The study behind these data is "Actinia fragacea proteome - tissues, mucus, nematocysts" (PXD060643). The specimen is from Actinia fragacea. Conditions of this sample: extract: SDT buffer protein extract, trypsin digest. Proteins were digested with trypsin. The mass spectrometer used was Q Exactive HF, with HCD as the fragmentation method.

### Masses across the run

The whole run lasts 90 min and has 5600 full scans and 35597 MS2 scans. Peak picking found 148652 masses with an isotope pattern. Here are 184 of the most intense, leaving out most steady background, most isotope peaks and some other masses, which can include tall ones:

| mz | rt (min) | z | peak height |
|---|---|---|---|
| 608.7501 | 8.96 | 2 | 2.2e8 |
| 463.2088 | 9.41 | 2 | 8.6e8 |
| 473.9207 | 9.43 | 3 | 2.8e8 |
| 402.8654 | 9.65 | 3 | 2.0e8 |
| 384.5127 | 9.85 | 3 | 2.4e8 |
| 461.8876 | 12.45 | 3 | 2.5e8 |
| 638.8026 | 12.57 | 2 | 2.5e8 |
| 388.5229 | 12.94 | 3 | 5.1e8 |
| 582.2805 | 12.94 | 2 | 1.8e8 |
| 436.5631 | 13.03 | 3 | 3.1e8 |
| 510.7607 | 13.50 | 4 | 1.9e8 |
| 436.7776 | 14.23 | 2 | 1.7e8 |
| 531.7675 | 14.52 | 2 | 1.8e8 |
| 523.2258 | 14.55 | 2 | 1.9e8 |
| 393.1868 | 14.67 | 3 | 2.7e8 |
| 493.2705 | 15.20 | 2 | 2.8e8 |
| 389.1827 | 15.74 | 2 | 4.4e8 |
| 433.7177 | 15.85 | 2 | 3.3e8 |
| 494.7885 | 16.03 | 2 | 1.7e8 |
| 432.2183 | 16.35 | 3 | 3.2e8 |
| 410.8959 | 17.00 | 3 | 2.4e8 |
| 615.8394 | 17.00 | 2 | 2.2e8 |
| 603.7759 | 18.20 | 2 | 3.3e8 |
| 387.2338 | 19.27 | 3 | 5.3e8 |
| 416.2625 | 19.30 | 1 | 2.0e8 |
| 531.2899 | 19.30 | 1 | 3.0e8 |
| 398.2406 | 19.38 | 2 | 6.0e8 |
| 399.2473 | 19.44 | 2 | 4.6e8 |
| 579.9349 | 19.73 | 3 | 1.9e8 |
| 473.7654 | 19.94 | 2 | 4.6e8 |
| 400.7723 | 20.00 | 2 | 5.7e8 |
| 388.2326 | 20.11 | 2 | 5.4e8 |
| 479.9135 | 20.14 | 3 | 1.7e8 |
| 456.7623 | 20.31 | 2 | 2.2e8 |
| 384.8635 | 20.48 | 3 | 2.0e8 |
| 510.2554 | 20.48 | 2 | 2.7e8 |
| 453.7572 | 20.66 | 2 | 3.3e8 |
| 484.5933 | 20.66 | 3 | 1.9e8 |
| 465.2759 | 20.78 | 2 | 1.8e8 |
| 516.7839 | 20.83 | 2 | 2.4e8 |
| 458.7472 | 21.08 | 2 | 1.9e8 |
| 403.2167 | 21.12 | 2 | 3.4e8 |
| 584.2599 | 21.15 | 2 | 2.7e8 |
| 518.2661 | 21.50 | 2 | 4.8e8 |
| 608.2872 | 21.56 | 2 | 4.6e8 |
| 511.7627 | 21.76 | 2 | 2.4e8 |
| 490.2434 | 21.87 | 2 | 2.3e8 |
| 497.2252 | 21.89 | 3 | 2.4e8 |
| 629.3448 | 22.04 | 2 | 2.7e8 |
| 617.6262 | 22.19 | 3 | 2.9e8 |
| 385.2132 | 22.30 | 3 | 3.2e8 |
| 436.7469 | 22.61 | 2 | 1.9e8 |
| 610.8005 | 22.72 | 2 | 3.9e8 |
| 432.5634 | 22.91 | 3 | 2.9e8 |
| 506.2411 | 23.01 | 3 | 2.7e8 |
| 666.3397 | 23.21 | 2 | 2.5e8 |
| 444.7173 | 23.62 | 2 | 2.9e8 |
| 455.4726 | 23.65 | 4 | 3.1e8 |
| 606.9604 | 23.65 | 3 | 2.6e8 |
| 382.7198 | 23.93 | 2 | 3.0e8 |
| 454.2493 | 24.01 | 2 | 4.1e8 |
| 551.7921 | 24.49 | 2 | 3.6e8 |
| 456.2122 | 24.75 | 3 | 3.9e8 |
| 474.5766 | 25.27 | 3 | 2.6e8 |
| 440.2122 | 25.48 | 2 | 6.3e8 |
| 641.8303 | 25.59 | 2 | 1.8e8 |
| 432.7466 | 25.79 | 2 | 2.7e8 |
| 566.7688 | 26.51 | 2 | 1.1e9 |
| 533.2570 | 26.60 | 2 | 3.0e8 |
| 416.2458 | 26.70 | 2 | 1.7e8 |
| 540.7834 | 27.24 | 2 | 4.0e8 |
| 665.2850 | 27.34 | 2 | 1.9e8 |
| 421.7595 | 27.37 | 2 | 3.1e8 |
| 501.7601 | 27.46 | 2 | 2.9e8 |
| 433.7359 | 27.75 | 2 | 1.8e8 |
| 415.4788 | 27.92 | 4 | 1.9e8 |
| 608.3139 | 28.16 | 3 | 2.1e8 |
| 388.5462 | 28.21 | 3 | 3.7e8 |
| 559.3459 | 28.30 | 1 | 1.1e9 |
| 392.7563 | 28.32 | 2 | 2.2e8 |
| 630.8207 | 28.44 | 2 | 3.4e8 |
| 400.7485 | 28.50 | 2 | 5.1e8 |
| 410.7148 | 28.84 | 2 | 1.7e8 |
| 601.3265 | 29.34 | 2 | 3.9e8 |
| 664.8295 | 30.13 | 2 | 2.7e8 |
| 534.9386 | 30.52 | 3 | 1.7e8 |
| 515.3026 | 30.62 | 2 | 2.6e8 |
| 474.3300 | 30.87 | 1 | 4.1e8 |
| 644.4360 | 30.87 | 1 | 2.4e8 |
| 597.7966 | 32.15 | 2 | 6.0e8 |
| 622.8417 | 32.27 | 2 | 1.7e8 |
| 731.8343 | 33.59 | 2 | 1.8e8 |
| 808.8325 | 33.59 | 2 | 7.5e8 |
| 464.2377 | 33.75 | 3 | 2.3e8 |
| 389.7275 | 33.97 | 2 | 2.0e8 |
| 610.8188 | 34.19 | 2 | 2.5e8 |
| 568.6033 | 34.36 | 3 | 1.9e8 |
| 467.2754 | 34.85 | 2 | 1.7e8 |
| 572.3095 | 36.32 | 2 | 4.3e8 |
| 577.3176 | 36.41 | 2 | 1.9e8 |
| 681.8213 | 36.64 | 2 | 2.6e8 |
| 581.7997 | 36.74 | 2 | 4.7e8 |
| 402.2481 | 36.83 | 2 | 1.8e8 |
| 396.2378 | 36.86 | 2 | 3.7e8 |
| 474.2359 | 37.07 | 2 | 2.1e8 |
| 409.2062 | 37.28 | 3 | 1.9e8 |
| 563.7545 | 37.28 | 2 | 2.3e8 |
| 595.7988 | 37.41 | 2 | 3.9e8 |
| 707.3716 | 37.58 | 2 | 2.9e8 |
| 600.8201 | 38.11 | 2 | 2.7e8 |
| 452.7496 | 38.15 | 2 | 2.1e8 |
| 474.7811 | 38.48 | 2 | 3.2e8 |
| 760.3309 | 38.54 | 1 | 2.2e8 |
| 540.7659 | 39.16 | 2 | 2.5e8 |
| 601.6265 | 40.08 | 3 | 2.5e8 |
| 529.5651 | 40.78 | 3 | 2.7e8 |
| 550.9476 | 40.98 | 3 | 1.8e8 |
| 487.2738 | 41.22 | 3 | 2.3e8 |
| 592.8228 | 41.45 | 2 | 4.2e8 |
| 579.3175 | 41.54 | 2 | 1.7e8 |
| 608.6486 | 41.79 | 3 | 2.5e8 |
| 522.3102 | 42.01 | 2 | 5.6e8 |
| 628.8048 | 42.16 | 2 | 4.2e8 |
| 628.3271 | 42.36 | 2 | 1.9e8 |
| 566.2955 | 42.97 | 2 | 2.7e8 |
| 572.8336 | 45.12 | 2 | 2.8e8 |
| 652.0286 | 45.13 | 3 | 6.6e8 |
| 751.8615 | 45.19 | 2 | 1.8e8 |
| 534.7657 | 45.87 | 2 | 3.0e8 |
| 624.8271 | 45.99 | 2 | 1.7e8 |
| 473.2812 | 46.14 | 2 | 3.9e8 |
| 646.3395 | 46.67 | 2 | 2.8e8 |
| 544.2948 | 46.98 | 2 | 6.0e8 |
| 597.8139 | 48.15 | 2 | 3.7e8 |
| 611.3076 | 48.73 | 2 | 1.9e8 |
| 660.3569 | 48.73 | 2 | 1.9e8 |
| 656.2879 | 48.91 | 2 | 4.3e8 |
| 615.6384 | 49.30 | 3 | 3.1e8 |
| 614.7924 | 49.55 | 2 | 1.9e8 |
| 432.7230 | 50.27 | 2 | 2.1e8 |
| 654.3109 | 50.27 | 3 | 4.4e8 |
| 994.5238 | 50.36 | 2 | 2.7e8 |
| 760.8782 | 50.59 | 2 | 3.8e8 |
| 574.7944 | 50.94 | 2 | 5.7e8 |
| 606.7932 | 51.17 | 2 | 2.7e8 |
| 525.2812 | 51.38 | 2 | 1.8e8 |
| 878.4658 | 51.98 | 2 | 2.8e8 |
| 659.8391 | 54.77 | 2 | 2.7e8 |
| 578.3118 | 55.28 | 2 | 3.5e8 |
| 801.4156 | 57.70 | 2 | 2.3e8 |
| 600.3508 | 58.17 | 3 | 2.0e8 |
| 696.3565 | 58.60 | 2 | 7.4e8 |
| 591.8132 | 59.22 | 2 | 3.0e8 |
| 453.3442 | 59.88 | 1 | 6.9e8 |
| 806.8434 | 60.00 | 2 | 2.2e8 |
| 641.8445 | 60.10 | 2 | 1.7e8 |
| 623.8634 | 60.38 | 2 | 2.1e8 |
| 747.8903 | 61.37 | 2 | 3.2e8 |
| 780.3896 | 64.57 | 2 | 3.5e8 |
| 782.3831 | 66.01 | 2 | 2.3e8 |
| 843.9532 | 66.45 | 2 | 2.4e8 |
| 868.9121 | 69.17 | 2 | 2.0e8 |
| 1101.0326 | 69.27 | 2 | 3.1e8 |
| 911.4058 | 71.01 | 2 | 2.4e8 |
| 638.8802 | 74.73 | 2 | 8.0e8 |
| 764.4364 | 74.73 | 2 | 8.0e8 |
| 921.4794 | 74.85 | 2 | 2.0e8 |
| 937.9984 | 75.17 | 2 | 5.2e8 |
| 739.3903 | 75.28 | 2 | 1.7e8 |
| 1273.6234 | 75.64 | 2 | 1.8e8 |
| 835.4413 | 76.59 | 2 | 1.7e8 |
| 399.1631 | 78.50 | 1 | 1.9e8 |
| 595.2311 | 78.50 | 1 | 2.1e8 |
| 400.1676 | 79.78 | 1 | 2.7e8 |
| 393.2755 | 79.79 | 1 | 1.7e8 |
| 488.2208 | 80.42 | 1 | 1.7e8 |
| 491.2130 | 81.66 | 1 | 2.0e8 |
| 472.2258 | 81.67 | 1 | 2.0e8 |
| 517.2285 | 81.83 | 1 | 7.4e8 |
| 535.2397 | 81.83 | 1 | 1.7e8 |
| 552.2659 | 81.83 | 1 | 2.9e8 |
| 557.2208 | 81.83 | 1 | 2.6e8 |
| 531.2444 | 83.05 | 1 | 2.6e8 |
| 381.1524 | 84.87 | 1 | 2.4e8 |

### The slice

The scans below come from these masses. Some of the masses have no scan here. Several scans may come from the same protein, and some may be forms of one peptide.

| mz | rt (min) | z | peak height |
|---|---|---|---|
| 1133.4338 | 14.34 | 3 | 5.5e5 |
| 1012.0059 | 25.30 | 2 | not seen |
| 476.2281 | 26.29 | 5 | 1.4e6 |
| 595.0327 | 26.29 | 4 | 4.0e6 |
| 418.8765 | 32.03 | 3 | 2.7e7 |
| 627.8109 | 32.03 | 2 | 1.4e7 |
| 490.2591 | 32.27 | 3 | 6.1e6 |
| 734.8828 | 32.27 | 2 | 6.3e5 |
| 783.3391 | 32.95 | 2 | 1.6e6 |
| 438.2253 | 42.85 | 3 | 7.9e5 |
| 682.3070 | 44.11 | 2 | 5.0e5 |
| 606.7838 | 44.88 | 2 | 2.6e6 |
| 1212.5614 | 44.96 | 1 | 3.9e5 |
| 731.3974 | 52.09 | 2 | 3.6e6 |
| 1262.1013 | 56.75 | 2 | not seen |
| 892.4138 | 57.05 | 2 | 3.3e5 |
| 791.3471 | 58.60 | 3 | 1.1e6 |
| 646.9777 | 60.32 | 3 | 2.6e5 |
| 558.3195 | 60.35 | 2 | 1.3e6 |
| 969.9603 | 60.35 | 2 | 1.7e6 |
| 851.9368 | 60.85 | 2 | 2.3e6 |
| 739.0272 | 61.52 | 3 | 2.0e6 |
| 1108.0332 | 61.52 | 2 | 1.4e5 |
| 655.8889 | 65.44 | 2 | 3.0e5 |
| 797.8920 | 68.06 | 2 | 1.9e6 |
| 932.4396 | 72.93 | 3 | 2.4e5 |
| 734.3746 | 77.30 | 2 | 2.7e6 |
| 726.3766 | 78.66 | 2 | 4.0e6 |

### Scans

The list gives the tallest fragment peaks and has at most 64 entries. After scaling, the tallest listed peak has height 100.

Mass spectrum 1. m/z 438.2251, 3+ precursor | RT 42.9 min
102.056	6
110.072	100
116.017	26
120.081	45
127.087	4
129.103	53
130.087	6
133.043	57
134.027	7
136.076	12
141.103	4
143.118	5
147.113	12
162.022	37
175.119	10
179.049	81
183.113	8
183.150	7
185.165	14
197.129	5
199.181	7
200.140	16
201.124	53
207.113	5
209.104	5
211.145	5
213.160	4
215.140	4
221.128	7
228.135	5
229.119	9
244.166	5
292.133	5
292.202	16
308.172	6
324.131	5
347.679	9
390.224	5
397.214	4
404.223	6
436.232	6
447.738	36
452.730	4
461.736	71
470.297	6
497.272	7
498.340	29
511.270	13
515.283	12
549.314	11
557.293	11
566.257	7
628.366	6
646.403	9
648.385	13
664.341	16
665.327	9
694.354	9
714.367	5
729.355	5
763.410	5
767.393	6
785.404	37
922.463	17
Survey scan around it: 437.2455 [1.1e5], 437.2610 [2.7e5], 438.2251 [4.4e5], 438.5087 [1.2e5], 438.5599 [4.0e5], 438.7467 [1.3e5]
Best candidate: DLKLEDAHVIC[Carbamidomethyl]
Match confidence: almost certain
Protein: Deleted in malignant brain tumors 1 protein-like (LOC116301324, A0A6P8IHA4, Actinia tenebrosa)
Fragment assignments: 102.06 Imm-E, 110.07 Imm-H, 133.04 Imm-C(cam), 179.05 y1, 201.12 a2, 229.12 b2, 292.13 y2, 308.17 int. AHV, 324.13 int. DAH, 452.73 b8-H2O++, 461.74 b8++, 470.30 b4, 511.27 b9++, 714.37 b6, 767.39 b7-H2O, 785.40 b7, 922.46 b8

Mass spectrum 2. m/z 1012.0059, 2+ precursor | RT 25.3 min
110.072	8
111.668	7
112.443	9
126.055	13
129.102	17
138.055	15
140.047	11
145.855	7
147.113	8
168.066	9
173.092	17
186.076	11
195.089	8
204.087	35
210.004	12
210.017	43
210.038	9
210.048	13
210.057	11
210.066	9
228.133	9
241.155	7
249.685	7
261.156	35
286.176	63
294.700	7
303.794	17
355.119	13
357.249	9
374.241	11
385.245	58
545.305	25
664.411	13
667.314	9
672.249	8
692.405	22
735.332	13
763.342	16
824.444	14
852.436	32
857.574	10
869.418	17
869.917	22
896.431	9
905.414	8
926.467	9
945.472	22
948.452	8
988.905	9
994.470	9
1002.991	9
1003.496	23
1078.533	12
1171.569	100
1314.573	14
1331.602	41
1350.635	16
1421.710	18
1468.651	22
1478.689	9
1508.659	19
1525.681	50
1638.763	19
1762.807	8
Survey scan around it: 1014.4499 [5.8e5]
Best candidate: TAIVVGHC[Propionamide]PEGSQQGNLNK
Match confidence: about even
Protein: Profilin (LOC116295971, A0A6P8HWP0, Actinia tenebrosa), if the peptide is right
Fragment assignments: 110.07 Imm-H, 129.10 y1-H2O, 147.11 y1, 173.09 b2, 195.09 int. GH, 228.13 int. NL, 261.16 y2, 286.18 b3, 357.25 a4, 374.24 y3, 385.25 b4, 545.31 y5, 667.31 b13-NH3++, 824.44 a8, 852.44 b8, 869.42 y16++, 869.92 y16++ M+1, 945.47 y9, 1002.99 prec-H2O++, 1003.50 prec-NH3++, 1078.53 b10, 1171.57 y11, 1350.64 b13, 1478.69 b14, 1638.76 y15

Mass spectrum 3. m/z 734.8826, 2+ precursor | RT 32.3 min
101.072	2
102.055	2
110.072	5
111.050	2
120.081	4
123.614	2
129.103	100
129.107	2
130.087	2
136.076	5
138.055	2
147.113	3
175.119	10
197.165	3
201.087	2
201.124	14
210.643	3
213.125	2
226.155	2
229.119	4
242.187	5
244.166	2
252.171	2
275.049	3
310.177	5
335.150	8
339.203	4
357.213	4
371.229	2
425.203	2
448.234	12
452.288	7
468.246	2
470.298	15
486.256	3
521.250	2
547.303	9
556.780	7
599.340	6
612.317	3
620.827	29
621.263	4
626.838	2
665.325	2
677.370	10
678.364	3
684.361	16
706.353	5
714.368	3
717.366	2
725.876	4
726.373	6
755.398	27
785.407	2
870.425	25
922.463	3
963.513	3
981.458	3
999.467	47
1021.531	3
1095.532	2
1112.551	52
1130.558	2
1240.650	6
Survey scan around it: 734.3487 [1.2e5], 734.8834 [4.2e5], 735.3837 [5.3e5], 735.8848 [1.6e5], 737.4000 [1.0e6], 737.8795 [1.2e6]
Against scan 1, this peptide measures about 156.10 Da heavier. Recurring here: scan 1's b2, b4, b6, b7 and b8. Shifted by that mass: scan 1's y1 to 335.15 (y2 here), y2 to 448.23 (y3 here).
Best candidate: DLKLEDAHVIC[Carbamidomethyl]R
Match confidence: almost certain
Protein: Deleted in malignant brain tumors 1 protein-like (LOC116301324, A0A6P8IHA4, Actinia tenebrosa)
Fragment assignments: 102.06 Imm-E, 110.07 Imm-H, 175.12 y1, 201.12 a2, 229.12 b2, 242.19 int. LK, 335.15 y2, 339.20 b3-H2O, 357.21 b3, 371.23 int. KLE, 448.23 y3, 452.29 b4-H2O, 470.30 b4, 486.26 int. KLED, 547.30 y4, 556.78 y9++, 599.34 b5, 612.32 y10-NH3++, 620.83 y10++, 677.37 y11++, 684.36 y5, 714.37 b6, 725.88 prec-H2O++, 726.37 prec-NH3++, 755.40 y6, 785.41 b7, 870.43 y7, 922.46 b8, 981.46 y8-H2O, 999.47 y8, 1021.53 b9, 1095.53 y9-NH3, 1112.55 y9, 1240.65 y10

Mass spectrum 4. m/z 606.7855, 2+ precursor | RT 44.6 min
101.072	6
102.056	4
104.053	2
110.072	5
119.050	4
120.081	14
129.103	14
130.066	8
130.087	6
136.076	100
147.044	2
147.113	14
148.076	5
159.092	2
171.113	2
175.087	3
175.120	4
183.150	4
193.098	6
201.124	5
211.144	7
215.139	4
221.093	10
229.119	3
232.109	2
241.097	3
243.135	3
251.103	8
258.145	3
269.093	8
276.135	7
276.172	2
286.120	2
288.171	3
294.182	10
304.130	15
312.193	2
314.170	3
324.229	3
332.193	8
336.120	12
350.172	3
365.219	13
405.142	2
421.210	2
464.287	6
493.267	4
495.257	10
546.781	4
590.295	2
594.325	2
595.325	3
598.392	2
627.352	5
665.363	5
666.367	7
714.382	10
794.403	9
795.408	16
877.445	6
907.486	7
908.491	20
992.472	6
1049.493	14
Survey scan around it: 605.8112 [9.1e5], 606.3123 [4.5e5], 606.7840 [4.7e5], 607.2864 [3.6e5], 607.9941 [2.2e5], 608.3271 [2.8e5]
Best candidate: YGDYSYVAFK
Match confidence: almost certain
Protein: Deleted in malignant brain tumors 1 protein-like (LOC116301324, A0A6P8IHA4, Actinia tenebrosa)
Fragment assignments: 120.08 Imm-F, 129.10 y1-H2O, 130.09 y1-NH3, 136.08 Imm-Y, 147.11 y1, 171.11 int. VA, 193.10 a2, 221.09 b2, 251.10 int. YS, 276.17 y2-H2O, 294.18 y2, 336.12 b3, 350.17 int. SYV, 365.22 y3, 421.21 int. SYVA, 464.29 y4, 627.35 y5, 714.38 y6, 877.45 y7, 992.47 y8, 1049.49 y9

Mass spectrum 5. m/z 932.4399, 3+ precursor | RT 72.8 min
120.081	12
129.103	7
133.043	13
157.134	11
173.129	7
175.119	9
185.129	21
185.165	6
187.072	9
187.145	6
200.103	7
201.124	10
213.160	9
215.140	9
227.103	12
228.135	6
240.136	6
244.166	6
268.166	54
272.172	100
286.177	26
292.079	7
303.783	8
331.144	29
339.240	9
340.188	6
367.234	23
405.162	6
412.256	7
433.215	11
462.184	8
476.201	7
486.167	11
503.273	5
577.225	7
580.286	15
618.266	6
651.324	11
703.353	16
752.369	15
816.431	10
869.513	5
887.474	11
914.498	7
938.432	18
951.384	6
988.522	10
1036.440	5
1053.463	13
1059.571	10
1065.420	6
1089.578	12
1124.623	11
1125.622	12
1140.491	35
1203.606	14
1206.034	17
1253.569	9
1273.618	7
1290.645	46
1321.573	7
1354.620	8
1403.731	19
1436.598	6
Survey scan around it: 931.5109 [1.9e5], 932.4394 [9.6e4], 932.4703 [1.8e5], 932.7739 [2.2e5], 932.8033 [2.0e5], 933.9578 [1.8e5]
Best candidate: ALTVPELTQQMFDAK[Carbamidomethyl]NMMAAC[Carbamidomethyl]DPR
Match confidence: about even
Protein: Tubulin beta chain (LOC116303497, A0A6P8IPW0, Actinia tenebrosa), if the peptide is right
Fragment assignments: 120.08 Imm-F, 133.04 Imm-C(cam), 157.13 a2, 175.12 y1, 185.13 b2, 268.17 b3-H2O, 272.17 y2, 286.18 b3, 340.19 int. PEL, 367.23 b4-H2O, 405.16 int. MMAA, 476.20 y8++, 618.27 y5, 951.38 y8, 1036.44 y17++, 1065.42 y9, 1206.03 y20++, 1253.57 b22-H2O++, 1321.57 y11, 1436.60 y12

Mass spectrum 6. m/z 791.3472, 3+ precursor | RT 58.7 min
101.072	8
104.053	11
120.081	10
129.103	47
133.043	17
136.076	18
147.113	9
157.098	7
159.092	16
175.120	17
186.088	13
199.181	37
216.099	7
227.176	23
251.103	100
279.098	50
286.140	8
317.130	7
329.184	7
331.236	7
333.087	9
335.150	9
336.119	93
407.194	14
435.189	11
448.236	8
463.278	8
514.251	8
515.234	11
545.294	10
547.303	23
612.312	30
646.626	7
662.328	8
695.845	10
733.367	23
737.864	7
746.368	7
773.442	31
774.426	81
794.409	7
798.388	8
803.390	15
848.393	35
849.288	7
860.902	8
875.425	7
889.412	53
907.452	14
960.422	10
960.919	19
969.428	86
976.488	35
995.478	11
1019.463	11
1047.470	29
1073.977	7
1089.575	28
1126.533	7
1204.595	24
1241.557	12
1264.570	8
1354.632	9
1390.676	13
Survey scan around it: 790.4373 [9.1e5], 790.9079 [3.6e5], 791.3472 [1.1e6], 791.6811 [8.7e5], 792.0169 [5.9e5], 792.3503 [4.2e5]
Best candidate: DYAVC[Carbamidomethyl]GDNSWDIKDADVVC[Propionamide]R
Match confidence: more likely than not
Protein: a variant or close relative of Deleted in malignant brain tumors 1 protein-like (LOC116301324, A0A6P8IHA4, Actinia tenebrosa), if the peptide is right
Fragment assignments: 133.04 Imm-C(cam), 136.08 Imm-Y, 159.09 Imm-W, 175.12 y1, 251.10 a2, 279.10 b2, 286.14 int. ADV, 317.13 int. VC[Carbamidomethyl]G, 333.09 int. C[Carbamidomethyl]GD, 448.24 y3, 545.29 y9++, 547.30 y4, 662.33 y5, 695.85 y11++, 733.37 y6, 848.39 y7, 976.49 y8, 1047.47 y18++, 1089.58 y9, 1204.60 y10, 1390.68 y11

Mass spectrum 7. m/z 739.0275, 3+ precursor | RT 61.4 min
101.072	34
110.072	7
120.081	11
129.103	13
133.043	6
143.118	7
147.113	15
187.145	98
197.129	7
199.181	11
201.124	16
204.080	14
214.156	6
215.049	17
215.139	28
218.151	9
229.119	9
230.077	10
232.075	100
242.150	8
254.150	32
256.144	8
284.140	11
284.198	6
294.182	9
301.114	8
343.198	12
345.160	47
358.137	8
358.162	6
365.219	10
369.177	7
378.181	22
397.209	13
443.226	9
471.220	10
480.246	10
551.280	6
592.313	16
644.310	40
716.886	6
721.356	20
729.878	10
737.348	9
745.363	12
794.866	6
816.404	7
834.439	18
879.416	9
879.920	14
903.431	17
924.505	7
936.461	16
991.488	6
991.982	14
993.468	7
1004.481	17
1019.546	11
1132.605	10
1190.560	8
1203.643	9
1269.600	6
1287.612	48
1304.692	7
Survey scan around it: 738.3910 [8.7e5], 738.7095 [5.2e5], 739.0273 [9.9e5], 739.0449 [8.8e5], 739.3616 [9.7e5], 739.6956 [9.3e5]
Best candidate: AC[Carbamidomethyl]IIGLDGGAPWTSAGHAN[Deamidated]AFK
Match confidence: almost certain
Protein: Profilin (LOC116295971, A0A6P8HWP0, Actinia tenebrosa)
Fragment assignments: 110.07 Imm-H, 120.08 Imm-F, 129.10 y1-H2O, 133.04 Imm-C(cam), 147.11 y1, 204.08 a2, 230.08 int. DGG, 232.08 b2, 284.20 int. IIG, 294.18 y2, 301.11 int. DGGA, 345.16 b3, 365.22 y3, 480.25 y4, 551.28 y5, 644.31 y12++, 745.36 y7, 816.40 y8, 879.42 y18++, 879.92 y18++ M+1, 903.43 y9, 1004.48 y10, 1190.56 y11, 1269.60 y12-H2O, 1287.61 y12

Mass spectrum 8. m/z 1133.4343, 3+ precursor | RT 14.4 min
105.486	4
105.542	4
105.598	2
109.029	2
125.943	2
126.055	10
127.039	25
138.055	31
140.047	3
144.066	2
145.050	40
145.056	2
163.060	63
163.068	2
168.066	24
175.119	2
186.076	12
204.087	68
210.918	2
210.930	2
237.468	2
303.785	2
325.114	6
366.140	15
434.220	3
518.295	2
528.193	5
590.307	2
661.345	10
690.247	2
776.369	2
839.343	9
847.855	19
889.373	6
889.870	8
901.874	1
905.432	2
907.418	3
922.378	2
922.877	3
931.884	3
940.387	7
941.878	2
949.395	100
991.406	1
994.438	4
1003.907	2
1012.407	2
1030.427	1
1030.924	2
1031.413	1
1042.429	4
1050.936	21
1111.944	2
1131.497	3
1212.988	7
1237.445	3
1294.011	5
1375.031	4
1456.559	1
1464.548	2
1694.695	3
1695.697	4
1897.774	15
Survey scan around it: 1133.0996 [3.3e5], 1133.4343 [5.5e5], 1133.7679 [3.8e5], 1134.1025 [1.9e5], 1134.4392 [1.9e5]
Best candidate: TTSC[Carbamidomethyl]N[Glycan:HexNAc2Hex8]HSMDAGVVC[Carbamidomethyl]R picked at isotope +1
Match confidence: highly likely
Protein: Deleted in malignant brain tumors 1 protein-like (LOC116301324, A0A6P8IHA4, Actinia tenebrosa)
Fragment assignments: 138.06 ox HexNAc fragment, 144.07 ox HexNAc fragment, 168.07 ox HexNAc-2H2O, 175.12 y1, 186.08 ox HexNAc-H2O, 204.09 ox HexNAc, 366.14 ox HexHexNAc, 434.22 y3, 528.19 ox Hex2HexNAc, 590.31 y5, 661.35 y6, 776.37 y7, 847.86 Y0++, 907.42 y8, 949.40 Y1++, 994.44 y9, 1050.94 Y2++, 1131.50 y10, 1212.99 Y4++, 1294.01 Y5++, 1694.70 Y0, 1695.70 Y0 M+1, 1897.77 Y1

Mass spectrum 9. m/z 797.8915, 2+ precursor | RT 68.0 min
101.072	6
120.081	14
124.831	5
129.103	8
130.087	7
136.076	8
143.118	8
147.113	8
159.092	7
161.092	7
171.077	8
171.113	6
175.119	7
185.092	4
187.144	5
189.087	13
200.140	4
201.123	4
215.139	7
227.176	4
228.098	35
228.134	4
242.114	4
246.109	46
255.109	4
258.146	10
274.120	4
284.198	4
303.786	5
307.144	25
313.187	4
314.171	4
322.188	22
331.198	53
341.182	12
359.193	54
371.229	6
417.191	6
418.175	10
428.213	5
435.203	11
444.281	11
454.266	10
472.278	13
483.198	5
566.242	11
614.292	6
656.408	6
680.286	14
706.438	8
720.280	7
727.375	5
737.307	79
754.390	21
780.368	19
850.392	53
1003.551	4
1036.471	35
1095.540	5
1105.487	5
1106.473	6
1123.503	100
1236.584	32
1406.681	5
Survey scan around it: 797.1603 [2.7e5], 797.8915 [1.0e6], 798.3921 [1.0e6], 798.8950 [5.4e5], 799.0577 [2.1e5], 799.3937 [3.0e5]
Best candidate: TSGLISWLGNMQC[Carbamidomethyl]K
Match confidence: almost certain
Protein: a variant or close relative of Deleted in malignant brain tumors 1 protein-like (LOC116301324, A0A6P8IHA4, Actinia tenebrosa)
Fragment assignments: 101.07 Imm-Q, 129.10 y1-H2O, 130.09 y1-NH3, 143.12 int. GL-CO, 147.11 y1, 159.09 Imm-W, 161.09 a2, 171.08 b2-H2O, 171.11 int. GL, 189.09 b2, 201.12 int. IS, 227.18 int. LI, 228.10 b3-H2O, 246.11 b3, 258.15 int. SGL, 274.12 int. SW, 284.20 int. GLI, 307.14 y2, 331.20 a4, 341.18 b4-H2O, 359.19 b4, 371.23 int. SGLI, 417.19 y3-H2O, 418.18 y3-NH3, 435.20 y3, 444.28 a5, 454.27 b5-H2O, 472.28 b5, 566.24 y4, 680.29 y5, 720.28 y6-NH3, 727.38 b7-H2O, 737.31 y6, 850.39 y7, 1036.47 y8, 1105.49 y9-H2O, 1106.47 y9-NH3, 1123.50 y9, 1236.58 y10

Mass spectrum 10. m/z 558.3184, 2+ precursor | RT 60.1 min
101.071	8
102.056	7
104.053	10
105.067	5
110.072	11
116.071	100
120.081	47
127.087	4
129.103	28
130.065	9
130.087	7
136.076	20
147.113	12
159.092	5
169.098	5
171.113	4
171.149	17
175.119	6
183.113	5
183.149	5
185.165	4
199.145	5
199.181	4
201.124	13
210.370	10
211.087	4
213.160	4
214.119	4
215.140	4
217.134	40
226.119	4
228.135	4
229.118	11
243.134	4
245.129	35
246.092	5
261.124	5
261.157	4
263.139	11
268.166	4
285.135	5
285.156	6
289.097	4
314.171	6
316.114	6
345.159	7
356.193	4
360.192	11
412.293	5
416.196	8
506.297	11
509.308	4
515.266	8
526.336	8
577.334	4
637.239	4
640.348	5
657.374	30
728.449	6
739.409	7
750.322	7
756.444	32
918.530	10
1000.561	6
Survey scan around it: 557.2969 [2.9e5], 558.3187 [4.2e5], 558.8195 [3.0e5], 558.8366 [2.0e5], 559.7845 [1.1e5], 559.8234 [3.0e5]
Best candidate: KLAVNMVPFP
Match confidence: almost certain
Protein: Tubulin beta chain (LOC116303497, A0A6P8IPW0, Actinia tenebrosa)
Fragment assignments: 104.05 Imm-M, 116.07 y1, 120.08 Imm-F, 245.13 y2-H2O, 263.14 y2, 285.16 int. AVN, 345.16 int. VNM, 360.19 y3, 412.29 b4, 416.20 int. AVNM, 509.31 b5-NH3, 526.34 b5, 640.35 b6-NH3, 657.37 b6, 728.45 a7, 756.44 b7, 1000.56 b9

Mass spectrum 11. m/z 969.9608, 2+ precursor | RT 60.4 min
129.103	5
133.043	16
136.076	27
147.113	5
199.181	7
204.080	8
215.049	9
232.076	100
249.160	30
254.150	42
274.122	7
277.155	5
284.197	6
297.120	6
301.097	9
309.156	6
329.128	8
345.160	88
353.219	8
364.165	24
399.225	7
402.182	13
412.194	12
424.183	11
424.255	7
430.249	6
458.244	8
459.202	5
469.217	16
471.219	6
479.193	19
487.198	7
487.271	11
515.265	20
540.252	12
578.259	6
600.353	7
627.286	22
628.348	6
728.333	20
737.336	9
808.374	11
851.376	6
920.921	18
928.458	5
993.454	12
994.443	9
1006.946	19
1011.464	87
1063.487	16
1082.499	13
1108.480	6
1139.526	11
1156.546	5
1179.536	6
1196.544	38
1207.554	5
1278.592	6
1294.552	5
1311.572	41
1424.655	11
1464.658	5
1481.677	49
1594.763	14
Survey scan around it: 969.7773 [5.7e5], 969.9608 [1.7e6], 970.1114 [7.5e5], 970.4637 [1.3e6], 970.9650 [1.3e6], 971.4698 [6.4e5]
Relative to scan 7, the neutral mass is about 276.15 Da lighter. Recurring here: scan 7's b2 and b3. Moved by the same mass: that scan's y7 to 469.22 (y5 here), y8 to 540.25 (y6 here), y9 to 627.29 (y7 here), y10 to 728.33 (y8 here), y12 to 1011.46 (y10 here).
Best candidate: AC[Carbamidomethyl]IIGLDGGAPWTSAGHANA
Match confidence: almost certain
Protein: Profilin (LOC116295971, A0A6P8HWP0, Actinia tenebrosa)
Fragment assignments: 133.04 Imm-C(cam), 204.08 a2, 232.08 b2, 274.12 int. C[Carbamidomethyl]I, 284.20 int. IIG, 345.16 b3, 399.23 int. IGLD, 412.19 y4, 430.25 a4, 458.24 b4, 469.22 y5, 487.27 a5, 515.27 b5, 540.25 y6, 600.35 a6, 627.29 y7, 628.35 b6, 728.33 y8, 928.46 b10, 993.45 y10-H2O, 994.44 y10-NH3, 1011.46 y10, 1082.50 y11, 1139.53 y12, 1196.54 y13, 1294.55 y14-NH3, 1311.57 y14, 1424.66 y15, 1464.66 y16-NH3, 1481.68 y16, 1594.76 y17

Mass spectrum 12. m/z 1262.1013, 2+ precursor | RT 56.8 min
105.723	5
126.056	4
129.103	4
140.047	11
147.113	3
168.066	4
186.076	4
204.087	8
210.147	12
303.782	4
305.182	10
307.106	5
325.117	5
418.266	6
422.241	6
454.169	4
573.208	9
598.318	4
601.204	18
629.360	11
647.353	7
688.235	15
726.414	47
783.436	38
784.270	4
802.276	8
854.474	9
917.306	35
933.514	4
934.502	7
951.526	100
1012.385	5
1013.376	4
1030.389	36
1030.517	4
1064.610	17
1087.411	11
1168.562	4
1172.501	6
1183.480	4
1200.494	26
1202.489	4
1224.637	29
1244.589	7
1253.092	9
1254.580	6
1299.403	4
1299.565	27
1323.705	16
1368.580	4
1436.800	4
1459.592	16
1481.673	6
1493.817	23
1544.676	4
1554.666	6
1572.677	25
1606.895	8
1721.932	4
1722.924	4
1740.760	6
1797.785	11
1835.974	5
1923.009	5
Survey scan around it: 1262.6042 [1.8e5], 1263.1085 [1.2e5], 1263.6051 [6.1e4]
Best candidate: STC[Carbamidomethyl]DHSNDIGLVC[Propionamide]LPGGPPNLSAK
Match confidence: more likely than not
Protein: a variant or close relative of Deleted in malignant brain tumors 1 protein-like (LOC116301324, A0A6P8IHA4, Actinia tenebrosa), if the peptide is right
Fragment assignments: 129.10 y1-H2O, 147.11 y1, 305.18 y3, 418.27 y4, 422.24 int. PPNL, 454.17 int. DHSN, 573.21 a5, 601.20 b5, 629.36 y6, 688.24 b6, 726.41 y7, 783.44 y8, 784.27 b7-H2O, 802.28 b7, 917.31 b8, 1012.39 b9-H2O, 1030.39 b9, 1087.41 b10, 1172.50 a11, 1183.48 b11-NH3, 1200.49 b11, 1224.64 y12, 1253.09 prec-H2O++, 1299.57 b12, 1323.71 y13, 1436.80 y14, 1493.82 y15, 1606.90 y16, 1721.93 y17, 1722.92 y17 M+1, 1740.76 b16, 1797.79 b17, 1835.97 y18, 1923.01 y19

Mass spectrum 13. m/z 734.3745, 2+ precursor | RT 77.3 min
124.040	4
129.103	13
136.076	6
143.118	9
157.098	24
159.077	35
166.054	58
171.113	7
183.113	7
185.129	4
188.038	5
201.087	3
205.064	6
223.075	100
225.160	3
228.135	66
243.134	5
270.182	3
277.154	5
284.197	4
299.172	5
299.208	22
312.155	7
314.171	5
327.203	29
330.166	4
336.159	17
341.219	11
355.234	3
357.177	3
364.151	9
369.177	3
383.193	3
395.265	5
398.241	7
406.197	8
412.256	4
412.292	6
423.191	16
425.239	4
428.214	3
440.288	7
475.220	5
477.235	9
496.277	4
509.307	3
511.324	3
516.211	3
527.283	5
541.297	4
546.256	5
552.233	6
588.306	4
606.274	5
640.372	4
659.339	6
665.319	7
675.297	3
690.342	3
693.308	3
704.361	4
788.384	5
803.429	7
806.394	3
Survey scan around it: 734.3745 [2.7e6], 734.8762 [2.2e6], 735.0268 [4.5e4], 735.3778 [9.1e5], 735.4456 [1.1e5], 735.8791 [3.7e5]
Best candidate: unassigned

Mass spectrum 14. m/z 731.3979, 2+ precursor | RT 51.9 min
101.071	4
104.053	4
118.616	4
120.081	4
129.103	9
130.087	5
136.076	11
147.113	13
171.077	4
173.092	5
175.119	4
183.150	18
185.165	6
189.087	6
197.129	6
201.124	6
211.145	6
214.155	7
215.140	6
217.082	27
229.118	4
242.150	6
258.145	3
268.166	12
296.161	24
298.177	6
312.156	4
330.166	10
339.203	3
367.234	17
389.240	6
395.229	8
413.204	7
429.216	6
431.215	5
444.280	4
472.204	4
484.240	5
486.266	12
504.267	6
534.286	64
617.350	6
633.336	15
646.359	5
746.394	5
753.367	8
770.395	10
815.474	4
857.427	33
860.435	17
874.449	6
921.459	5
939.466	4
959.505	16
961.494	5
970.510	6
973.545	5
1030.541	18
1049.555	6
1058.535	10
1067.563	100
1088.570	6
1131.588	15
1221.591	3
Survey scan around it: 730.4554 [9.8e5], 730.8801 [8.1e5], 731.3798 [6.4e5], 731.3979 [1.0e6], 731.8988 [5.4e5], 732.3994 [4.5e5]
Best candidate: [Gln->pyro-Glu]-QALVPISHFGGGPAK
Match confidence: almost certain
Protein: a variant or close relative of Deleted in malignant brain tumors 1 protein-like (LOC116301324, A0A6P8IHA4, Actinia tenebrosa)
Fragment assignments: 101.07 Imm-Q, 120.08 Imm-F, 129.10 y1-H2O, 130.09 y1-NH3, 147.11 y1, 183.15 int. PI-CO, 197.13 int. VP, 201.12 y2-NH3, 211.15 int. PI, 268.17 a3, 296.16 b3, 298.18 y3-NH3, 367.23 a4, 395.23 b4, 429.22 y9++, 486.27 y6, 534.29 y11++, 633.34 y7, 753.37 y8-NH3, 770.40 y8, 857.43 y9, 959.51 b9-NH3, 970.51 y10, 1049.56 y11-H2O, 1067.56 y11
Another precursor seems to contribute: TDLTAVNELDLEK/2 at m/z 730.88, with 217.08 b2, 330.17 b3, 389.24 y3, 431.22 b4, 504.27 y4, 617.35 y5, 746.39 y6, 860.44 y7, 1030.54 y9, 1131.59 y10

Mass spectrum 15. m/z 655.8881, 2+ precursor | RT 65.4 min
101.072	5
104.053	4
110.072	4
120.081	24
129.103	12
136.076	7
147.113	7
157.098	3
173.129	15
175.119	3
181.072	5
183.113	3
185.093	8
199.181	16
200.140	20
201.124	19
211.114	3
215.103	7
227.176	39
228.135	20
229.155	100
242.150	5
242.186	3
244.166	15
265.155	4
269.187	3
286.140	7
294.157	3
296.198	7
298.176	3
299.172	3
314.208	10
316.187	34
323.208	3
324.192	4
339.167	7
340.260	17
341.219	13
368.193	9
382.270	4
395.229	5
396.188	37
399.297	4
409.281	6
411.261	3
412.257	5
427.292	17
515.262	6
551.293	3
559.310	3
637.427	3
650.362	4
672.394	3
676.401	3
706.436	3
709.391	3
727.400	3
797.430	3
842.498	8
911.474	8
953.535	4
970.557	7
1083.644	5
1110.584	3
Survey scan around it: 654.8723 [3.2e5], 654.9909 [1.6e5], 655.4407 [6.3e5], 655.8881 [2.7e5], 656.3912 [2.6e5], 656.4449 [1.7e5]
Best candidate: NLIQGLLTVDPK
Match confidence: almost certain
Protein: Ribosomal protein S6 kinase (LOC116307045, A0A6P8J0Q4, Actinia tenebrosa)
Fragment assignments: 101.07 Imm-Q, 129.10 y1-H2O, 147.11 y1, 200.14 a2, 228.14 b2, 244.17 y2, 323.21 b3-H2O, 324.19 b3-NH3, 341.22 b3, 559.31 y5, 672.39 y6, 842.50 y8, 953.54 y9-NH3, 970.56 y9, 1083.64 y10
Another precursor seems to contribute: VDAINFVTQFR/2 at m/z 655.35, with 175.12 y1, 215.10 b2, 286.14 b3, 551.29 y4, 650.36 y5, 797.43 y6, 911.47 y7

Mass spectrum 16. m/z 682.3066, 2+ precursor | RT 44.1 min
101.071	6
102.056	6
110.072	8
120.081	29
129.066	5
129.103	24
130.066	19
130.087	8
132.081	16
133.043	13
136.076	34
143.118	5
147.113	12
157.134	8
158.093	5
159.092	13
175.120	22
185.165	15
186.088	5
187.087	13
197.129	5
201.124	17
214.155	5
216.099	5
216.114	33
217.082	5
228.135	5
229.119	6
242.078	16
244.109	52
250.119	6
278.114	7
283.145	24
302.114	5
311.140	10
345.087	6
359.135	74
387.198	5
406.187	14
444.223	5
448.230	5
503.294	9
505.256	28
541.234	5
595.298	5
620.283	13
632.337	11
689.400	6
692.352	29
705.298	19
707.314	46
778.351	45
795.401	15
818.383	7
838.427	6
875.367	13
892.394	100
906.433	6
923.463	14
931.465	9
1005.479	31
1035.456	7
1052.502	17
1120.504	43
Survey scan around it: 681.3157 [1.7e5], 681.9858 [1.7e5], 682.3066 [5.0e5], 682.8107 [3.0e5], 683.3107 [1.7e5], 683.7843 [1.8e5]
Best candidate: GWDINASDVAC[Carbamidomethyl]R
Match confidence: almost certain
Protein: Deleted in malignant brain tumors 1 protein-like (LOC116301324, A0A6P8IHA4, Actinia tenebrosa)
Fragment assignments: 133.04 Imm-C(cam), 158.09 y1-NH3, 159.09 Imm-W, 175.12 y1, 186.09 int. NA, 201.12 int. DI-CO, 216.11 a2, 228.14 int. IN, 229.12 int. DI, 244.11 b2, 302.11 int. WD, 359.14 b3, 406.19 y3, 505.26 y4, 620.28 y5, 707.31 y6, 778.35 y7, 875.37 y8-NH3, 892.39 y8, 1005.48 y9, 1120.50 y10

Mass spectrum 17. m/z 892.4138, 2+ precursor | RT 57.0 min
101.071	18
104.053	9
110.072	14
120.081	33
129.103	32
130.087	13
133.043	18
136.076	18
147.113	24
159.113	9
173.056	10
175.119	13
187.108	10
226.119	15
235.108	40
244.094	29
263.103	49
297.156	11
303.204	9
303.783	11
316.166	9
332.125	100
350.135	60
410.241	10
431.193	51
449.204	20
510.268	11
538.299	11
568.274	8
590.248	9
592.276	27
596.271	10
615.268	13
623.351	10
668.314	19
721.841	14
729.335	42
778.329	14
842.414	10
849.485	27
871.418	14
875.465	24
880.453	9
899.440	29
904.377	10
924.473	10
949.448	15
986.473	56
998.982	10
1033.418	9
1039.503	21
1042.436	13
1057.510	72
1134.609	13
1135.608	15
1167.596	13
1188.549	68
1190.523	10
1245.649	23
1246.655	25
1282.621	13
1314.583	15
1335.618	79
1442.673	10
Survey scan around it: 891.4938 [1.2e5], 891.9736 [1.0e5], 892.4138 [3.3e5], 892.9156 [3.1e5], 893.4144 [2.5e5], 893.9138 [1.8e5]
Best candidate: DFSVFMASGIHC[Carbamidomethyl]EGVK
Match confidence: almost certain
Protein: Profilin (LOC116295971, A0A6P8HWP0, Actinia tenebrosa)
Fragment assignments: 104.05 Imm-M, 110.07 Imm-H, 120.08 Imm-F, 129.10 y1-H2O, 130.09 y1-NH3, 133.04 Imm-C(cam), 147.11 y1, 159.11 int. SV-CO, 187.11 int. SV, 235.11 a2, 263.10 b2, 303.20 y3, 332.13 b3-H2O, 350.14 b3, 431.19 b4-H2O, 449.20 b4, 568.27 a5, 592.28 y5, 596.27 b5, 668.31 y12++, 729.34 y6, 842.41 y7, 899.44 y8, 986.47 y9, 1039.50 y10-H2O, 1057.51 y10, 1188.55 y11, 1335.62 y12

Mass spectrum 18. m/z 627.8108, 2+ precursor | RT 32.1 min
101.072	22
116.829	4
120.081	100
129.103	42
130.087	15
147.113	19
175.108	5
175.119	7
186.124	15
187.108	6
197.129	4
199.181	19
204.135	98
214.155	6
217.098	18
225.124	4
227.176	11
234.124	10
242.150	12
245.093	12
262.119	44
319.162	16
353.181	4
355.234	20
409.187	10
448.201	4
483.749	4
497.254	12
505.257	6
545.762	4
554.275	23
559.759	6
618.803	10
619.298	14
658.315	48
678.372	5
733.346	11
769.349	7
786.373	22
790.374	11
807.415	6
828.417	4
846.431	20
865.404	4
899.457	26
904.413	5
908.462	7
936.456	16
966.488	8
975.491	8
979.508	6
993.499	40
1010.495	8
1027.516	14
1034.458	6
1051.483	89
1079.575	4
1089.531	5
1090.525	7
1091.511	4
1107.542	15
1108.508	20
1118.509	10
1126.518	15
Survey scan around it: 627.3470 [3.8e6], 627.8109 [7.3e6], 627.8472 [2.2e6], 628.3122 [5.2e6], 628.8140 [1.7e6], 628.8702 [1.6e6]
Best candidate: FNFLREEDGK
Match confidence: almost certain
Protein: Profilin (LOC116295971, A0A6P8HWP0, Actinia tenebrosa)
Fragment assignments: 120.08 Imm-F, 129.10 y1-H2O, 130.09 y1-NH3, 147.11 y1, 186.12 y2-H2O, 187.11 y2-NH3, 204.14 y2, 234.12 a2, 245.09 b2-NH3, 262.12 b2, 319.16 y3, 409.19 b3, 448.20 y4, 497.25 y8++, 545.76 y9-NH3++, 554.28 y9++, 618.80 prec-H2O++, 619.30 prec-NH3++, 678.37 b5, 733.35 y6, 807.42 b6, 828.42 y7-H2O, 846.43 y7, 908.46 a7, 936.46 b7, 975.49 y8-H2O, 993.50 y8, 1034.46 b8-NH3, 1051.48 b8, 1089.53 y9-H2O, 1090.53 y9-NH3, 1107.54 y9, 1108.51 b9

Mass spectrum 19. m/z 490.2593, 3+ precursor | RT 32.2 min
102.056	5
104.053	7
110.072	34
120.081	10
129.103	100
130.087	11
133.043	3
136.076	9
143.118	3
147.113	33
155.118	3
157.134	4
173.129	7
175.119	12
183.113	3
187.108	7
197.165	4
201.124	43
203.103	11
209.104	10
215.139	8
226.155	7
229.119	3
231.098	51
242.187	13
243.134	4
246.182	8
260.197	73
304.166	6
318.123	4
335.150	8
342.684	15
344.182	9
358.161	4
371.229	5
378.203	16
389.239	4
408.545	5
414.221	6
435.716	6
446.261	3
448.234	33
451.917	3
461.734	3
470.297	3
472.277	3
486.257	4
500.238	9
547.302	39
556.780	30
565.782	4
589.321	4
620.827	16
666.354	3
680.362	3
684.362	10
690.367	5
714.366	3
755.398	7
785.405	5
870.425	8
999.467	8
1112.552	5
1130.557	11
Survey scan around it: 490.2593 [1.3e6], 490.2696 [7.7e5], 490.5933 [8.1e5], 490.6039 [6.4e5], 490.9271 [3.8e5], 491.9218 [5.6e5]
Same neutral mass as scan 3, in a different charge state and at about the same time. The peaks in common include that scan's y4, y5, y6, y7, y8, y9, y9++ and y10++.
Best candidate: DLKLEDAHVIC[Carbamidomethyl]R
Match confidence: almost certain
Protein: Deleted in malignant brain tumors 1 protein-like (LOC116301324, A0A6P8IHA4, Actinia tenebrosa)
Fragment assignments: 102.06 Imm-E, 110.07 Imm-H, 133.04 Imm-C(cam), 175.12 y1, 201.12 a2, 209.10 int. AH, 215.14 int. LE-CO, 229.12 b2, 242.19 int. LK, 243.13 int. LE, 318.12 y2-NH3, 335.15 y2, 342.68 y5++, 358.16 int. LED, 371.23 int. KLE, 378.20 y6++, 414.22 y10+++, 435.72 y7++, 448.23 y3, 451.92 y11+++, 461.73 b8++, 470.30 b4, 486.26 int. KLED, 500.24 y8++, 547.30 y4, 556.78 y9++, 620.83 y10++, 684.36 y5, 714.37 b6, 755.40 y6, 785.41 b7, 870.43 y7, 999.47 y8, 1112.55 y9

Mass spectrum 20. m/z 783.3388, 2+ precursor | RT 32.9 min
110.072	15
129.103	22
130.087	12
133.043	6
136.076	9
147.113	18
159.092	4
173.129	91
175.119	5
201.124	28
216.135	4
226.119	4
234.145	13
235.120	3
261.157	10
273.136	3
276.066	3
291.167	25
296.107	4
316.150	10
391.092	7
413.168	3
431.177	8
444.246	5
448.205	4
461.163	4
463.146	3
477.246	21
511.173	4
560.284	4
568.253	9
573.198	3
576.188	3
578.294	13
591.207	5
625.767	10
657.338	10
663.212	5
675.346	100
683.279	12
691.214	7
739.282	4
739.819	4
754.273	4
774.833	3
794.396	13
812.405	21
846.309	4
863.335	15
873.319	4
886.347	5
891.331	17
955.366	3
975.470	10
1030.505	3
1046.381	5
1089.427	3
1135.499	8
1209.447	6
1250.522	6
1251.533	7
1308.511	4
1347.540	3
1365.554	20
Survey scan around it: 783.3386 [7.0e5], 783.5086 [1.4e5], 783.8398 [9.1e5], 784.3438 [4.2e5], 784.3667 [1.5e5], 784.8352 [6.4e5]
Best candidate: SLDDC[Carbamidomethyl]YHPAW[Oxidation]GTK
Match confidence: more likely than not
Protein: a variant or close relative of Deleted in malignant brain tumors 1 protein-like (LOC116301324, A0A6P8IHA4, Actinia tenebrosa), if the peptide is right
Fragment assignments: 110.07 Imm-H, 129.10 y1-H2O, 130.09 y1-NH3, 133.04 Imm-C(cam), 136.08 Imm-Y, 147.11 y1, 159.09 Imm-W, 173.13 a2, 201.12 b2, 235.12 int. HP, 276.07 int. DC[Carbamidomethyl], 316.15 b3, 391.09 int. DDC[Carbamidomethyl], 413.17 b4-H2O, 431.18 b4, 461.16 int. C[Carbamidomethyl]YH, 560.28 y5-H2O, 568.25 y9++, 573.20 b5-H2O, 576.19 int. DC[Carbamidomethyl]YH, 578.29 y5, 591.21 b5, 625.77 y10++, 657.34 y6-H2O, 675.35 y6, 683.28 y11++, 739.82 y12++, 754.27 b6, 774.83 prec-NH3++, 794.40 y7-H2O, 812.41 y7, 863.34 a7, 873.32 b7-H2O, 891.33 b7, 975.47 y8, 1135.50 y9, 1250.52 y10, 1251.53 y10 M+1, 1347.54 y11-H2O, 1365.55 y11

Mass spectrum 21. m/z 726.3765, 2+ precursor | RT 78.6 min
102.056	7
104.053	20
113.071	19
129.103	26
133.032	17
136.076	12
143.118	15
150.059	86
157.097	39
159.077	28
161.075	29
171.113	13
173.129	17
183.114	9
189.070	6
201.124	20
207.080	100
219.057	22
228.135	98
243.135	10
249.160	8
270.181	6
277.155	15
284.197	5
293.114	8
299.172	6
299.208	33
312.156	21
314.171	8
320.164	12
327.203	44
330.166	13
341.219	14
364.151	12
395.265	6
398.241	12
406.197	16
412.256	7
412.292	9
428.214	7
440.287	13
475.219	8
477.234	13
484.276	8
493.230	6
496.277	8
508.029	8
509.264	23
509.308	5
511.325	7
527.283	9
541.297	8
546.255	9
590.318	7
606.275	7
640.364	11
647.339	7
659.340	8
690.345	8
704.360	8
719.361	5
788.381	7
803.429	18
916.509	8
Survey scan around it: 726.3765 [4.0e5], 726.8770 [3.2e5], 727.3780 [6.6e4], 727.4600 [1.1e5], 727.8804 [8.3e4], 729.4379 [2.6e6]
Best candidate: unassigned

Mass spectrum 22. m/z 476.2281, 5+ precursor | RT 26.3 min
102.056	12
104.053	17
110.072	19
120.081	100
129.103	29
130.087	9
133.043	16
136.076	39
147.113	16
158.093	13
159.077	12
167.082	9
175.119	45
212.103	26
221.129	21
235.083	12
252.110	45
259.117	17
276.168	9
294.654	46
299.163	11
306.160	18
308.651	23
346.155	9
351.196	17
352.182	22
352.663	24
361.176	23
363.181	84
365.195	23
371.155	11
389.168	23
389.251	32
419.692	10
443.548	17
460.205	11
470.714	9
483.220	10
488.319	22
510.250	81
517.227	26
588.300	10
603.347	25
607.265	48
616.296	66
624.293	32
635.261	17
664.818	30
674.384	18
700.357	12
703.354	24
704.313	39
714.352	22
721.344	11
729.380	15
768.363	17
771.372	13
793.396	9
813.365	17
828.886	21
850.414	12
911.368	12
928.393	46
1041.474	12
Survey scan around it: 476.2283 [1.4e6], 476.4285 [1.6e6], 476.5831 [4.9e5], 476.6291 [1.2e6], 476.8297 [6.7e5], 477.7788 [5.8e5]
Best candidate: NHHAGVIC[Carbamidomethyl]ERPGVNDPNFGMR
Match confidence: almost certain
Protein: Deleted in malignant brain tumors 1 protein-like (LOC116301324, A0A6P8IHA4, Actinia tenebrosa)
Fragment assignments: 102.06 Imm-E, 104.05 Imm-M, 110.07 Imm-H, 120.08 Imm-F, 133.04 Imm-C(cam), 158.09 y1-NH3, 175.12 y1, 212.10 int. PN, 235.08 b2-NH3, 252.11 b2, 259.12 b5++, 306.16 y2, 308.65 b6++, 346.16 y3-NH3, 352.66 y6-NH3++, 361.18 y6++, 363.18 y3, 365.20 b7++, 371.16 b3-H2O, 389.17 b3, 443.55 b12+++, 460.21 b4, 483.22 int. PGVND, 510.25 y4, 517.23 b5, 588.30 a6, 607.27 y5-NH3, 616.30 b6, 624.29 y5, 664.82 b12++, 704.31 y6-NH3, 714.35 b13++, 721.34 y6, 729.38 b7, 771.37 b14++, 828.89 b15++
Another precursor seems to contribute: KHDMLEADVITR/3 at m/z 476.58, with 276.17 y2, 389.25 y3, 488.32 y4, 603.35 y5, 674.38 y6

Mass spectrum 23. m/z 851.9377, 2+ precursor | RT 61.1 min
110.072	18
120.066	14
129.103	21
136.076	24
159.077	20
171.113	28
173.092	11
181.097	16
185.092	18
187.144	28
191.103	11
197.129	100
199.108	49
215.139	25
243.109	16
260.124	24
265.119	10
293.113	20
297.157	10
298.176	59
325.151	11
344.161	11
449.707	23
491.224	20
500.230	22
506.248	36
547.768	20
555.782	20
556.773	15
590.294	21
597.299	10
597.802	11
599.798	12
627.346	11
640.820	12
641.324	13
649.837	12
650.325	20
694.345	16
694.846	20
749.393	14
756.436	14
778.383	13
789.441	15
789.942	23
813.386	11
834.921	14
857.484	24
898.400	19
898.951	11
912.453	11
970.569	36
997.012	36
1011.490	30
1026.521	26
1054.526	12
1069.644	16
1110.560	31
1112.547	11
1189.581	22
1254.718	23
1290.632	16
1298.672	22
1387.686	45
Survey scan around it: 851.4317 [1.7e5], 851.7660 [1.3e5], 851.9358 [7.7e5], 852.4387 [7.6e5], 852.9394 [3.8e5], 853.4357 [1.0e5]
Best candidate: LTTPTYGDLNHLVSAT
Match confidence: almost certain
Protein: Tubulin beta chain (LOC116303497, A0A6P8IPW0, Actinia tenebrosa)
Fragment assignments: 110.07 Imm-H, 120.07 y1, 136.08 Imm-Y, 173.09 y2-H2O, 187.14 a2, 191.10 y2, 197.13 b2-H2O, 215.14 b2, 260.12 y3-H2O, 298.18 b3-H2O, 627.35 y6, 694.35 y13++, 694.85 y13++ M+1, 1026.52 y10, 1189.58 y11, 1290.63 y12, 1387.69 y13

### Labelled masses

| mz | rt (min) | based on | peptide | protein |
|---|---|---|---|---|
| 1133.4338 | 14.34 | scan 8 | TTSC[Carbamidomethyl]N[Glycan:HexNAc2Hex8]HSMDAGVVC[Carbamidomethyl]R picked at isotope +1 | Deleted in malignant brain tumors 1 protein-like (A0A6P8IHA4) |
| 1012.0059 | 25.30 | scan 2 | TAIVVGHC[Propionamide]PEGSQQGNLNK (uncertain) | Profilin (A0A6P8HWP0), if the peptide is right |
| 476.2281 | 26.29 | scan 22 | NHHAGVIC[Carbamidomethyl]ERPGVNDPNFGMR | Deleted in malignant brain tumors 1 protein-like (A0A6P8IHA4) |
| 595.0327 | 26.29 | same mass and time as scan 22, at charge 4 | NHHAGVIC[Carbamidomethyl]ERPGVNDPNFGMR | Deleted in malignant brain tumors 1 protein-like (A0A6P8IHA4) |
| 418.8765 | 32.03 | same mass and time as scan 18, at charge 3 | FNFLREEDGK | Profilin (A0A6P8HWP0) |
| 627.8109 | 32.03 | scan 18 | FNFLREEDGK | Profilin (A0A6P8HWP0) |
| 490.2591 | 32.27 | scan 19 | DLKLEDAHVIC[Carbamidomethyl]R | Deleted in malignant brain tumors 1 protein-like (A0A6P8IHA4) |
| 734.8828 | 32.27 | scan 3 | DLKLEDAHVIC[Carbamidomethyl]R | Deleted in malignant brain tumors 1 protein-like (A0A6P8IHA4) |
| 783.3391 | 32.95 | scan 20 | SLDDC[Carbamidomethyl]YHPAW[Oxidation]GTK (uncertain) | a variant or close relative of Deleted in malignant brain tumors 1 protein-like (A0A6P8IHA4), if the peptide is right |
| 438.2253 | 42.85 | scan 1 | DLKLEDAHVIC[Carbamidomethyl] | Deleted in malignant brain tumors 1 protein-like (A0A6P8IHA4) |
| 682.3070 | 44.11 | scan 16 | GWDINASDVAC[Carbamidomethyl]R | Deleted in malignant brain tumors 1 protein-like (A0A6P8IHA4) |
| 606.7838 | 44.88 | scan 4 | YGDYSYVAFK | Deleted in malignant brain tumors 1 protein-like (A0A6P8IHA4) |
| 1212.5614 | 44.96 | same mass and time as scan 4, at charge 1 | YGDYSYVAFK | Deleted in malignant brain tumors 1 protein-like (A0A6P8IHA4) |
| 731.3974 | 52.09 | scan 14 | [Gln->pyro-Glu]-QALVPISHFGGGPAK | a variant or close relative of Deleted in malignant brain tumors 1 protein-like (A0A6P8IHA4) |
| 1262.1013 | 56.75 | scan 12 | STC[Carbamidomethyl]DHSNDIGLVC[Propionamide]LPGGPPNLSAK (uncertain) | a variant or close relative of Deleted in malignant brain tumors 1 protein-like (A0A6P8IHA4), if the peptide is right |
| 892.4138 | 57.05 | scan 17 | DFSVFMASGIHC[Carbamidomethyl]EGVK | Profilin (A0A6P8HWP0) |
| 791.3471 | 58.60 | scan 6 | DYAVC[Carbamidomethyl]GDNSWDIKDADVVC[Propionamide]R (uncertain) | a variant or close relative of Deleted in malignant brain tumors 1 protein-like (A0A6P8IHA4), if the peptide is right |
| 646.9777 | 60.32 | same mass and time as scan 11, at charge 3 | AC[Carbamidomethyl]IIGLDGGAPWTSAGHANA | Profilin (A0A6P8HWP0) |
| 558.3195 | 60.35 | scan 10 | KLAVNMVPFP | Tubulin beta chain (A0A6P8IPW0) |
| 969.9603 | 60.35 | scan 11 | AC[Carbamidomethyl]IIGLDGGAPWTSAGHANA | Profilin (A0A6P8HWP0) |
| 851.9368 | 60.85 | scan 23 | LTTPTYGDLNHLVSAT | Tubulin beta chain (A0A6P8IPW0) |
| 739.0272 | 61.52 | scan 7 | AC[Carbamidomethyl]IIGLDGGAPWTSAGHAN[Deamidated]AFK | Profilin (A0A6P8HWP0) |
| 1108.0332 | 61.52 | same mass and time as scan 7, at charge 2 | AC[Carbamidomethyl]IIGLDGGAPWTSAGHAN[Deamidated]AFK | Profilin (A0A6P8HWP0) |
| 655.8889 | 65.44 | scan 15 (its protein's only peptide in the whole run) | NLIQGLLTVDPK | Ribosomal protein S6 kinase (A0A6P8J0Q4) (rests on one peptide) |
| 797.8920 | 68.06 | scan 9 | TSGLISWLGNMQC[Carbamidomethyl]K | a variant or close relative of Deleted in malignant brain tumors 1 protein-like (A0A6P8IHA4) |
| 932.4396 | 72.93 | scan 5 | ALTVPELTQQMFDAK[Carbamidomethyl]NMMAAC[Carbamidomethyl]DPR (only a guess) | Tubulin beta chain (A0A6P8IPW0), if the peptide is right |
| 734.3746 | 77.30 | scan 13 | not assigned | - |
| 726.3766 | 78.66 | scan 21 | not assigned | - |

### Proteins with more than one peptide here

- Scans 1, 3, 4, 8, 9, 14, 16, 19 and 22: 8 peptides of Deleted in malignant brain tumors 1 protein-like (LOC116301324, A0A6P8IHA4, Actinia tenebrosa) or of its close relatives. Scans 6, 12 and 20 may belong here too.
- Scans 7, 11, 17 and 18: 4 peptides of Profilin (LOC116295971, A0A6P8HWP0, Actinia tenebrosa). These scans cover residues 26-47 and 64-89 of its 140 residues. Scan 2 may belong here too.
- Scans 10 and 23: 2 peptides of Tubulin beta chain (LOC116303497, A0A6P8IPW0, Actinia tenebrosa). These scans cover residues 217-232 and 252-261 of its 447 residues. Scan 5 may belong here too.